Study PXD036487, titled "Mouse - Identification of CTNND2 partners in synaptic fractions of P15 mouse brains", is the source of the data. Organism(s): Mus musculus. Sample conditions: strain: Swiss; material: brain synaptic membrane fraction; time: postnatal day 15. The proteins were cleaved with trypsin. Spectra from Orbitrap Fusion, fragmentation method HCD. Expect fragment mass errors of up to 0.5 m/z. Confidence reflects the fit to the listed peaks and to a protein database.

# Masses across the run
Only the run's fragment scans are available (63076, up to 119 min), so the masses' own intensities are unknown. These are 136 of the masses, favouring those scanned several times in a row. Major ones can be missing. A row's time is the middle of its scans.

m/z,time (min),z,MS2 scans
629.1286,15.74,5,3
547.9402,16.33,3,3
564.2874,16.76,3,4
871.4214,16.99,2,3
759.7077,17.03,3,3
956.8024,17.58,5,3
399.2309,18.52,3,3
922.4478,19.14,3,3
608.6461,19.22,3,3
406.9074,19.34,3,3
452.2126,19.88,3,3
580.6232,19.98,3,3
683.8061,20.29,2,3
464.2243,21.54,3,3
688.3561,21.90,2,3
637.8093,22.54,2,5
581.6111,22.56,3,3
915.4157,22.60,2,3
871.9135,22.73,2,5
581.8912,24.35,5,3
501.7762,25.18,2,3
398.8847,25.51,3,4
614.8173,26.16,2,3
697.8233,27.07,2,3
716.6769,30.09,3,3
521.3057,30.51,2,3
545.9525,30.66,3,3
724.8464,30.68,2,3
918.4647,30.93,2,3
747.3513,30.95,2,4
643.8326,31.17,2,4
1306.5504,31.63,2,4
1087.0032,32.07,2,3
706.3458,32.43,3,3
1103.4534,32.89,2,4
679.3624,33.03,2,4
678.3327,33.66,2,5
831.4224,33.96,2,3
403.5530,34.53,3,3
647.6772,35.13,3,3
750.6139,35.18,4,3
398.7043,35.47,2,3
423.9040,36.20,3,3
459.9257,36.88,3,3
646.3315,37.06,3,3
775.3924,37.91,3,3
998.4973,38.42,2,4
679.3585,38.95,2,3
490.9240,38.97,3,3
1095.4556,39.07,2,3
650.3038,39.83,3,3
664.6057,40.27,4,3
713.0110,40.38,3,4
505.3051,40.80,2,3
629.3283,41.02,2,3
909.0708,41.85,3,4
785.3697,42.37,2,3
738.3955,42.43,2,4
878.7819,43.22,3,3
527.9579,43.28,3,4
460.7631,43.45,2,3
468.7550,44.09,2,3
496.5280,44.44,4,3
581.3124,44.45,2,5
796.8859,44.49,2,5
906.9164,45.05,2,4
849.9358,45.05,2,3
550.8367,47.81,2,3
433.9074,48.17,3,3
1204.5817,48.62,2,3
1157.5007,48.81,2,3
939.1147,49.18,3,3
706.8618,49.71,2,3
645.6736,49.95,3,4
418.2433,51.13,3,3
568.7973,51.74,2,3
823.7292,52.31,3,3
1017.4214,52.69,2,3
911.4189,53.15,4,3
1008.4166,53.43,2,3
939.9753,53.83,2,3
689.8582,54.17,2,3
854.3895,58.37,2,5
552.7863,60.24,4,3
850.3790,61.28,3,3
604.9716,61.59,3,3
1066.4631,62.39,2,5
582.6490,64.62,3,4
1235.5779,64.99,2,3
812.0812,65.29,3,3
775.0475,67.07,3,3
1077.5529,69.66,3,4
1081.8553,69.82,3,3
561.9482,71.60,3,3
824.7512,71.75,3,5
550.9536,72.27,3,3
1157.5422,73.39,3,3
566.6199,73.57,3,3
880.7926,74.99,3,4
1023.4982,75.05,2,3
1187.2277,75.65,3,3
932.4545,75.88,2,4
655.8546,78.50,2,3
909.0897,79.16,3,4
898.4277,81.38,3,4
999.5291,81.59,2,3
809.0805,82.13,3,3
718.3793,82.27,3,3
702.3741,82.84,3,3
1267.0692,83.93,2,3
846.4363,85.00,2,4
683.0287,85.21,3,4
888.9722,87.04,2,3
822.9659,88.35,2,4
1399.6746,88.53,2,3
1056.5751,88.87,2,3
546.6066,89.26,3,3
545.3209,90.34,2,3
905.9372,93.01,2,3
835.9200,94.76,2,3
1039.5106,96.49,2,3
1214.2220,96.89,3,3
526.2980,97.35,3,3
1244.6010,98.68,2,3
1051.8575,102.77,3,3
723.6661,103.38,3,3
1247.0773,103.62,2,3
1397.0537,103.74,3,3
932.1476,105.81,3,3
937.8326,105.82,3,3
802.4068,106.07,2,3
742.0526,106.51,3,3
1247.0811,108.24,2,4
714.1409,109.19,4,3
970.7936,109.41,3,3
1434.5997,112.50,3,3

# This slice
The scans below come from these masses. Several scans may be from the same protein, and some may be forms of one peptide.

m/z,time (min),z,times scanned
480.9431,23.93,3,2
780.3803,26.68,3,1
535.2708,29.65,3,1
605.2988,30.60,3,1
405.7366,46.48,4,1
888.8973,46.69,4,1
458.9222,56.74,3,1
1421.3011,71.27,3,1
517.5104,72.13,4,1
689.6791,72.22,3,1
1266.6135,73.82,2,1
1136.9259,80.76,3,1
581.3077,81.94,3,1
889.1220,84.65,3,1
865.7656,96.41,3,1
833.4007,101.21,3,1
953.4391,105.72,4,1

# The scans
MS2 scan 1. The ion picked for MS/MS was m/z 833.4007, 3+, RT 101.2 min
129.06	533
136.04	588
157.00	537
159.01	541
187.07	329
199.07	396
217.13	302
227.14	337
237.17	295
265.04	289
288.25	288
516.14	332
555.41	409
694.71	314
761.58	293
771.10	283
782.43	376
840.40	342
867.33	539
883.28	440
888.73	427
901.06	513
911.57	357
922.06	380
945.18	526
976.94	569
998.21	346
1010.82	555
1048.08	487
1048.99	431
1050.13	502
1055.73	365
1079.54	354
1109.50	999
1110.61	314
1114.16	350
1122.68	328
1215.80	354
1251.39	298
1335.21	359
Best hit: RNTPIEALCENFPEEMATYLR at M+1
Certainty: 0.55
Could also be: none
Source protein: Casein kinase I isoform gamma-1 (Csnk1g1, Q8BTH8), if the peptide is right
Labelled peaks:
a1: 129.06
imm. Y: 136.04
y1-18: 157.00
y2: 288.25
y9^2+ or b10-18^2+: 555.41
b12^2+: 694.71
b7: 782.43
y7: 883.28
y9: 1109.50
y9 iso1: 1110.61
y19^2+: 1114.16

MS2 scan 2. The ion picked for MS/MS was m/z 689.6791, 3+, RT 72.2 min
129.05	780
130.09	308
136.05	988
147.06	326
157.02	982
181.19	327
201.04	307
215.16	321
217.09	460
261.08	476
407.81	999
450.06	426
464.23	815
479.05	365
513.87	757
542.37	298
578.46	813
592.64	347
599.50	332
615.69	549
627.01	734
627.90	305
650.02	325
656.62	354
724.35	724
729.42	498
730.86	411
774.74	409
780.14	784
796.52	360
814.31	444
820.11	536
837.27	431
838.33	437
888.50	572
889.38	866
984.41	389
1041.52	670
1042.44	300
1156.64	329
Best hit: YQHNRDLVGFLNMFANK
Certainty: 0.99
Could also be: none
Source protein: E3 ubiquitin-protein ligase HECW2 (Hecw2, Q6I6G8)
Labelled peaks:
y1-18: 129.05
imm. Y: 136.05
y1: 147.06
b3^2+: 215.16
y2: 261.08
b6^2+: 407.81
b7^2+: 464.23
b8^2+: 513.87
b9^2+: 542.37
y15^3+: 592.64
b10^2+: 615.69
y6: 724.35
b12^2+: 729.42
b6: 814.31
y14^2+: 820.11
y7: 837.27
y15^2+: 888.50
y8: 984.41
y9: 1041.52
y9 iso1: 1042.44

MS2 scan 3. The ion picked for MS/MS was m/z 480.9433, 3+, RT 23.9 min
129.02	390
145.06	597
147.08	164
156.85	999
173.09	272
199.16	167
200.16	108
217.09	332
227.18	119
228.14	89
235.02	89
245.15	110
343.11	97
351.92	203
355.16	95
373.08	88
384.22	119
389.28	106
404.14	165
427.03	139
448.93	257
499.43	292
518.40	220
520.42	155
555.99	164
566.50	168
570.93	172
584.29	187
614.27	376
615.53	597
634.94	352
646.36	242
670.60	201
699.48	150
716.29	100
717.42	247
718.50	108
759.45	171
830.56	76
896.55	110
Best hit: TATGLTHIIETRK
Certainty: 0.99
Could also be: none
Source protein: Intermembrane lipid transfer protein VPS13C (Vps13c, Q8BX70)
Labelled peaks:
y1-18: 129.02
a2: 145.06
y1: 147.08
b2: 173.09
b8-18^2+: 389.28
y3: 404.14
y7^2+: 448.93
y8^2+: 499.43
y9^2+: 555.99
y10^2+: 584.29
y11^2+: 634.94
y5: 646.36
y12^2+: 670.60
y6: 759.45
y7: 896.55

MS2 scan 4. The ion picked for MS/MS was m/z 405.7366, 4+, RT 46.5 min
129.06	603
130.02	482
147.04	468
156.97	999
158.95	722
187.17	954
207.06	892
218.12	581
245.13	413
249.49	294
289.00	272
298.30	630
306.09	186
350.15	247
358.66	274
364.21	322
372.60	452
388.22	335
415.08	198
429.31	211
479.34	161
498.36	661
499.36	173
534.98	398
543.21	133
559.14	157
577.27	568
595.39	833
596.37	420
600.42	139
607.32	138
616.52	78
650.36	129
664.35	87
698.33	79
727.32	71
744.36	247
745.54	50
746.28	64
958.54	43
Best hit: KEHVIHIIDFGLAK
Certainty: 0.99
Could also be: none
Source protein: Casein kinase I isoform gamma-1 (Csnk1g1, Q8BTH8)
Labelled peaks:
y1-18: 129.06
y1: 147.04
y2: 218.12
b6^2+: 372.60
y4: 388.22
b7^2+: 429.31
b9^2+: 543.21
b5: 607.32
y6: 650.36
b6-17: 727.32
b6: 744.36
b6 iso1: 745.54

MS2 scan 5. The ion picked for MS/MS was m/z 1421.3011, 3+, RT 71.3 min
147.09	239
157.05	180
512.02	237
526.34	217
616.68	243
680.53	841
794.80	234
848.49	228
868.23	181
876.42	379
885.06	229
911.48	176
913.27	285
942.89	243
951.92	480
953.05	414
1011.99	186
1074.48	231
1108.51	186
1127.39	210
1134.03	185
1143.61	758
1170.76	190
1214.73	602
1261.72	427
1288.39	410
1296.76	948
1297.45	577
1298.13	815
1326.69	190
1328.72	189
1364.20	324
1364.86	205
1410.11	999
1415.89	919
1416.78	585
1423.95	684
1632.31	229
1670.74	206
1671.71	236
Best hit: (ac)-MDTSENRPENEVPEPPLPVADQVSNDERPEGGAEEEEK
Certainty: 0.60
Could also be: none
Source protein: Apoptotic chromatin condensation inducer in the nucleus (Acin1, Q9JIX8), if the peptide is right
Labelled peaks:
y1: 147.09
y12^2+: 680.53
y8: 848.49
b7: 876.42
y17^2+: 951.92
y10: 1074.48
y21-18^2+: 1134.03
y24^2+: 1296.76
b24-18^2+ or b11-17: 1328.72
y26^2+: 1410.11
b14: 1670.74
b14 iso1: 1671.71

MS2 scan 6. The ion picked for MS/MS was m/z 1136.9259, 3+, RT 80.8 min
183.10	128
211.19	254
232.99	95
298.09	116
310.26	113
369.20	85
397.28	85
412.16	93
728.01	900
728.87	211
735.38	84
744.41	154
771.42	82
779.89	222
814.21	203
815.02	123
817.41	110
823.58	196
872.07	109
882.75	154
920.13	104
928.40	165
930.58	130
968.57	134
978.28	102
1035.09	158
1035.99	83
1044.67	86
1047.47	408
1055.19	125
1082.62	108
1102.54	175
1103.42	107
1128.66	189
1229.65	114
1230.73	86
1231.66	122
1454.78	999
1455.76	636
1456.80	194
Best hit: TMVSQQEKGIEGAQASPLVPGAGEIINTDNIIK
Certainty: 0.90
Could also be: none
Source protein: ATP-binding cassette sub-family D member 3 (Abcd3, P55096)
Labelled peaks:
b2: 232.99
y14^2+: 728.01
b14^2+: 744.41
b15^2+: 779.89
y7: 817.41
b16^2+: 823.58
b17^2+: 872.07
y17^2+: 882.75
b18^2+: 928.40
y8: 930.58
b19^2+: 978.28
b21^2+: 1055.19
b10: 1102.54
b10 iso1: 1103.42
y11: 1229.65
y11 iso1: 1230.73
y14: 1454.78
y14 iso1: 1455.76

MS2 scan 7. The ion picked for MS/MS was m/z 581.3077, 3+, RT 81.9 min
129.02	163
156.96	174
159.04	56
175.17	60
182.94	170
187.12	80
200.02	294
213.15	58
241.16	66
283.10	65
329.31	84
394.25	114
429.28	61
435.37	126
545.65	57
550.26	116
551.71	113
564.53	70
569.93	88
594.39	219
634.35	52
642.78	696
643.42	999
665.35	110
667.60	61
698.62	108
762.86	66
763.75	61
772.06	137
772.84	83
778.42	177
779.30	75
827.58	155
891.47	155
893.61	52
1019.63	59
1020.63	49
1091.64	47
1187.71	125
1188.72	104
Best hit: AQEEPPAKLLDDLFR
Certainty: 0.99
Could also be: none
Source protein: Apoptotic chromatin condensation inducer in the nucleus (Acin1, Q9JIX8)
Labelled peaks:
y1: 175.17
b2: 200.02
b3: 329.31
y3: 435.37
y4: 550.26
y10^2+: 594.39
y11^2+: 642.78
y5: 665.35
y12-18^2+: 698.62
y13-18^2+: 762.86
y13^2+: 772.06
y6: 778.42
y6 iso1: 779.30
y7: 891.47
y8: 1019.63
y10: 1187.71
y10 iso1: 1188.72

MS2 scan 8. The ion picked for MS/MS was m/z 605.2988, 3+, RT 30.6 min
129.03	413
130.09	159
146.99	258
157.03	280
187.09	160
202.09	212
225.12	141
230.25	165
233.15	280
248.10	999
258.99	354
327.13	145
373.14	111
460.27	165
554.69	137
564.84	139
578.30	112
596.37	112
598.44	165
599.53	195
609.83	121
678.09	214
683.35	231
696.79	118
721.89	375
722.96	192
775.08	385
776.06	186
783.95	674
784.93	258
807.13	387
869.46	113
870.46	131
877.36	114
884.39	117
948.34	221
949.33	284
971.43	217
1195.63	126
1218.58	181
Best hit: SNGLSHSWSERIPDTK
Certainty: 0.99
Could also be: none
Source protein: Disintegrin and metalloproteinase domain-containing protein 22 (Adam22, Q9R1V6)
Labelled peaks:
y1-18: 129.03
y1: 146.99
b2: 202.09
b5^2+ or y2-18: 230.25
y2: 248.10
b3: 258.99
y4: 460.27
b6-18: 578.30
b6: 596.37
precursor-18^3+: 599.53
y10^2+: 609.83
b12^2+: 678.09
b7: 683.35
y12^2+: 721.89
b14-18^2+: 775.08
b14^2+: 783.95
y14^2+: 807.13
b8: 869.46
y10: 1218.58

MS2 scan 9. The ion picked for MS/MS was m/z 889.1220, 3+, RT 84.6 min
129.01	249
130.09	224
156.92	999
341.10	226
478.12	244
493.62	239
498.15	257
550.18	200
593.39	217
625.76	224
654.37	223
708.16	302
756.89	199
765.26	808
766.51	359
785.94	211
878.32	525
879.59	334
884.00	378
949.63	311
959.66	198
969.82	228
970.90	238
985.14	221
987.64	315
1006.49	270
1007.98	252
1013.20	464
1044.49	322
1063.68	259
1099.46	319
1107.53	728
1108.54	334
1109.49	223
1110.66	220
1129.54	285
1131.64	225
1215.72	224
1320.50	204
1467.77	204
Best hit: QQKEEETILVFNVTQLGTEATMR
Certainty: 0.90
Could also be: none
Source protein: Intermembrane lipid transfer protein VPS13C (Vps13c, Q8BX70)
Labelled peaks:
b2^2+: 129.01
y1-18: 156.92
y4: 478.12
b8^2+: 493.62
b9^2+: 550.18
y6: 708.16
y7: 765.26
y8: 878.32
b17-17^2+ or b17-18^2+: 970.90
y9: 1006.49
b9: 1099.46
y10: 1107.53
y10 iso1: 1108.54
y12: 1320.50
y13: 1467.77

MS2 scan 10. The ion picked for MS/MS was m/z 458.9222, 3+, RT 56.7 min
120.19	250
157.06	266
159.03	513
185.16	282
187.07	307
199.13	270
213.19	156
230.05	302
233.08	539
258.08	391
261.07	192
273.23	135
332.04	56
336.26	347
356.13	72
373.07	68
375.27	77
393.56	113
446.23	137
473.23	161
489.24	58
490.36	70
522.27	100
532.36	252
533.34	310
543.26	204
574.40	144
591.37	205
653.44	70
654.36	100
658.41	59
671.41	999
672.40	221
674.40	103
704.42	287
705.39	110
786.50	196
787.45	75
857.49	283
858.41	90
Best hit: LFAWADPTGIRK
Certainty: 0.99
Could also be: none
Source protein: Intermembrane lipid transfer protein VPS13C (Vps13c, Q8BX70)
Labelled peaks:
imm. F: 120.19
imm. W: 159.03
a2: 233.08
b2: 261.07
b3: 332.04
y6^2+: 336.26
y7^2+: 393.56
y4: 473.23
a4: 490.36
y9^2+: 522.27
y5: 574.40
y6-18: 653.44
y6-17: 654.36
y6: 671.41
y6 iso1: 672.40
b6: 704.42
b6 iso1: 705.39
y7: 786.50
y7 iso1: 787.45
y8: 857.49
y8 iso1: 858.41

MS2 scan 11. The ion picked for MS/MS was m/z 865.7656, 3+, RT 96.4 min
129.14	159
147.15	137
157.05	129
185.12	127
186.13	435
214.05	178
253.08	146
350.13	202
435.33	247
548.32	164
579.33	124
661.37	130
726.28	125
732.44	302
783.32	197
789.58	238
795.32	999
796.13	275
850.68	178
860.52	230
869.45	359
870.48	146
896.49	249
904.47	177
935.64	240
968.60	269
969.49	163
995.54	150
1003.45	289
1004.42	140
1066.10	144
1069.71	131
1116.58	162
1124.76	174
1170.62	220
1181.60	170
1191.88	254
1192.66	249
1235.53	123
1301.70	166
Best hit: NVEEETKYIELMIVNDHLMFK
Certainty: 0.90
Could also be: none
Source protein: Disintegrin and metalloproteinase domain-containing protein 22 (Adam22, Q9R1V6)
Labelled peaks:
y1-18: 129.14
y1: 147.15
a2: 186.13
b2: 214.05
y7: 904.47
y8: 1003.45
y8 iso1: 1004.42
y9: 1116.58
y19^2+: 1191.88
b10: 1235.53

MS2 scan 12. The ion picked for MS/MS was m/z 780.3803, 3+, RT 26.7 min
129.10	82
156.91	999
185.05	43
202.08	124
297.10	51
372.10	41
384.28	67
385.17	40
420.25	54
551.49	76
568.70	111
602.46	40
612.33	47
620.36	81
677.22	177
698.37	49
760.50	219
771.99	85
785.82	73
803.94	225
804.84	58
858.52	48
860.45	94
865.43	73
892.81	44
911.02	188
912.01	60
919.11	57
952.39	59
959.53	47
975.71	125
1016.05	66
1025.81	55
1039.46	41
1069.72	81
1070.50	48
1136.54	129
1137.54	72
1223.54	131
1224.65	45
Best hit: SNSTETLSPAKSPSSSTGSIASSR
Certainty: 0.99
Could also be: none
Source protein: Disintegrin and metalloproteinase domain-containing protein 22 (Adam22, Q9R1V6)
Labelled peaks:
y1-18: 156.91
b2-17: 185.05
b2: 202.08
b4-18: 372.10
y4: 420.25
y12^2+: 568.70
y13^2+: 612.33
y6: 620.36
y7: 677.22
y16^2+: 760.50
y17^2+: 803.94
y18^2+ or b18^2+: 860.45
y9: 865.43
y19^2+: 911.02
y10: 952.39
y20^2+: 975.71
y22^2+: 1069.72
y12: 1136.54
y12 iso1: 1137.54
y13: 1223.54
y13 iso1: 1224.65

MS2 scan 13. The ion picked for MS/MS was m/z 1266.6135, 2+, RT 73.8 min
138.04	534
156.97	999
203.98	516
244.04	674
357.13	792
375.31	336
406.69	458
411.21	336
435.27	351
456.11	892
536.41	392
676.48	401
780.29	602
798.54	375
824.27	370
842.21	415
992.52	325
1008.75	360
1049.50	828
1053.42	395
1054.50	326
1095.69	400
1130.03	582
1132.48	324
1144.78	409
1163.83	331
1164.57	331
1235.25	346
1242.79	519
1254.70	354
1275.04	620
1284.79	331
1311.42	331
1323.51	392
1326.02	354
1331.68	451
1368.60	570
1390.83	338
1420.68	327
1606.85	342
Best hit: DQLVTQLQWQENGPASSNTPYR
Certainty: 0.99
Could also be: none
Source protein: Guanine nucleotide-exchange factor SEC12 (Preb, Q9WUQ2)
Labelled peaks:
b2: 244.04
b3: 357.13
y3: 435.27
b4: 456.11
y4: 536.41
b7-18: 780.29
b7: 798.54
y7: 824.27
y9: 992.52
y10: 1049.50
y13: 1420.68
y14: 1606.85

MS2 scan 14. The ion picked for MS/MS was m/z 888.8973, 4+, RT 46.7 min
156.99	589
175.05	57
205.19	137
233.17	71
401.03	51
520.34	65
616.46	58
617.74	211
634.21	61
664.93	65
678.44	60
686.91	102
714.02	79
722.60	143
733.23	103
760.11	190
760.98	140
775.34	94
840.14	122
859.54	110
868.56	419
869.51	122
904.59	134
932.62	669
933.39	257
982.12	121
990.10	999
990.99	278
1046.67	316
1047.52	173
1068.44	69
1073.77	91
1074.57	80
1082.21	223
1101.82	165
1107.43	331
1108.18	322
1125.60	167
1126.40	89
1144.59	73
Best hit: TMTNERPEENTSAIDGAGEEADFHQASADFRR
Certainty: 0.90
Could also be: none
Source protein: E3 ubiquitin-protein ligase HECW2 (Hecw2, Q6I6G8)
Labelled peaks:
y1-18: 156.99
y1: 175.05
a2: 205.19
b2: 233.17
y10^2+: 617.74
b6: 733.23
y13^2+: 775.34
y14^2+: 840.14
b24^3+ or y15^2+: 868.56
y17^2+: 932.62
y18^2+: 990.10
y19^2+: 1046.67
y20^2+: 1082.21
y30^3+: 1107.43
y21^2+: 1125.60

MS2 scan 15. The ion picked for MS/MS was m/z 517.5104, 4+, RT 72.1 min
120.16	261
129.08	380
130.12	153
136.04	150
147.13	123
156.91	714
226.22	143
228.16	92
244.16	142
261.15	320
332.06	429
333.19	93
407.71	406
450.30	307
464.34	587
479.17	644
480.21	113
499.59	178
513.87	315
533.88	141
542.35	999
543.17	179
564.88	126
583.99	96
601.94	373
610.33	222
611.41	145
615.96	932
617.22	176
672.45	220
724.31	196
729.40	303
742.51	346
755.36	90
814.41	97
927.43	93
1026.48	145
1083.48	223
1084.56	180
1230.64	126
Same neutral mass as scan 2, at another charge and at about the same time. Shared peaks include that scan's b7^2+, b8^2+, b9^2+, b10^2+, b12^2+, y1, y2 and y6.
Best hit: YQHNRDLVGFLNMFANK
Certainty: 0.99
Could also be: none
Source protein: E3 ubiquitin-protein ligase HECW2 (Hecw2, Q6I6G8)
Labelled peaks:
imm. F: 120.16
y1-18: 129.08
imm. Y: 136.04
y1: 147.13
y2-17: 244.16
y2: 261.15
y3: 332.06
b6^2+: 407.71
b7^2+: 464.34
y4: 479.17
y4 iso1: 480.21
b8^2+: 513.87
b9^2+: 542.35
y5: 610.33
b10^2+: 615.96
b11^2+: 672.45
y6: 724.31
b12^2+: 729.40
b6: 814.41
b7: 927.43
b8: 1026.48
b9: 1083.48
b9 iso1: 1084.56
b10: 1230.64

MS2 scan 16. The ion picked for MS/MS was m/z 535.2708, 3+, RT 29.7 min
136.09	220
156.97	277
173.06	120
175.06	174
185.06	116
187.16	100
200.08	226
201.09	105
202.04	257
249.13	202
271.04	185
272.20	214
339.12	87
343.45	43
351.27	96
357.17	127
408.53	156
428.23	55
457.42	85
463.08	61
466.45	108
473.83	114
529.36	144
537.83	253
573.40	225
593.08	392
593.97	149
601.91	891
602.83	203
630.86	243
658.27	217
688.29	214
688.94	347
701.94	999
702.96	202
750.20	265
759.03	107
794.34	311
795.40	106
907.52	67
Best hit: SNSIQQMEQLNRR
Certainty: 0.99
Could also be: none
Source protein: E3 ubiquitin-protein ligase HECW2 (Hecw2, Q6I6G8)
Labelled peaks:
y1: 175.06
b2-17: 185.06
b2: 202.04
b3-18: 271.04
y5^2+: 343.45
y6^2+: 408.53
y3-17: 428.23
y7^2+: 473.83
y8^2+: 537.83
y9^2+: 601.91
b6 or y10^2+: 658.27
y11^2+: 701.94
y12^2+: 759.03

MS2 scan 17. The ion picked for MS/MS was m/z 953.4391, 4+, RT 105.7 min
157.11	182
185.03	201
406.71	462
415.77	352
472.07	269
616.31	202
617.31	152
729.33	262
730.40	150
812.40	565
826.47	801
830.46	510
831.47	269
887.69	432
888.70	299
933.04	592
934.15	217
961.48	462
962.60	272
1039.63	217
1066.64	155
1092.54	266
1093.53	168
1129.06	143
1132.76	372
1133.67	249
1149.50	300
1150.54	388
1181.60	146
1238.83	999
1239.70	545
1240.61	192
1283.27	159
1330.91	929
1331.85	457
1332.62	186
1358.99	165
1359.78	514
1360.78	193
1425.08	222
Best hit: HLMSFLTMMGPSPDWNVGLSAEDLCTKECGWVQK
Certainty: 0.90
Could also be: none
Source protein: Spondin-1 (Spon1, Q8VCC9)
Labelled peaks:
b7^2+: 415.77
b5: 616.31
y5: 617.31
b6: 729.33
b6 iso1: 730.40
b7-18: 812.40
b7: 830.46
b7 iso1: 831.47
b8: 961.48
b8 iso1: 962.60
b9: 1092.54
b9 iso1: 1093.53
b10: 1149.50
y10: 1181.60
y23^2+: 1283.27

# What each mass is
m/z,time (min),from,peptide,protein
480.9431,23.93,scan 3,TATGLTHIIETRK,Vps13c
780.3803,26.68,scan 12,SNSTETLSPAKSPSSSTGSIASSR,Adam22
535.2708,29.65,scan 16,SNSIQQMEQLNRR,Hecw2
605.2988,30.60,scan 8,SNGLSHSWSERIPDTK,Adam22
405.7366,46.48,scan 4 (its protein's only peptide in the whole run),KEHVIHIIDFGLAK,Csnk1g1 (rests on one peptide)
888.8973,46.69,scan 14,TMTNERPEENTSAIDGAGEEADFHQASADFRR,Hecw2
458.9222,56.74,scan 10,LFAWADPTGIRK,Vps13c
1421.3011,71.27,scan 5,(ac)-MDTSENRPENEVPEPPLPVADQVSNDERPEGGAEEEEK (uncertain),"Acin1, if the peptide is right"
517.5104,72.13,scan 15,YQHNRDLVGFLNMFANK,Hecw2
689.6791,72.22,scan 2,YQHNRDLVGFLNMFANK,Hecw2
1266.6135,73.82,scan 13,DQLVTQLQWQENGPASSNTPYR,Preb
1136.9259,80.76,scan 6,TMVSQQEKGIEGAQASPLVPGAGEIINTDNIIK,Abcd3
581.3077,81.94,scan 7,AQEEPPAKLLDDLFR,Acin1
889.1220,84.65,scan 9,QQKEEETILVFNVTQLGTEATMR,Vps13c
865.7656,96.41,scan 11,NVEEETKYIELMIVNDHLMFK,Adam22
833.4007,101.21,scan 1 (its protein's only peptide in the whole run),RNTPIEALCENFPEEMATYLR at M+1 (uncertain),"Csnk1g1, if the peptide is right (rests on one peptide)"
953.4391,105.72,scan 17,HLMSFLTMMGPSPDWNVGLSAEDLCTKECGWVQK,Spon1

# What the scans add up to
- Scans 2, 14, 15 and 16: 3 peptides of E3 ubiquitin-protein ligase HECW2 (Hecw2, Q6I6G8). These scans cover residues 856-868, 875-906 and 973-989 of its 1578 residues.
- Scans 3, 9 and 10: 3 peptides of Intermembrane lipid transfer protein VPS13C (Vps13c, Q8BX70). These scans cover residues 673-685, 926-948 and 3003-3014 of its 3748 residues.
- Scans 8, 11 and 12: 3 peptides of Disintegrin and metalloproteinase domain-containing protein 22 (Adam22, Q9R1V6). These scans cover residues 231-251, 802-817 and 853-876 of its 904 residues.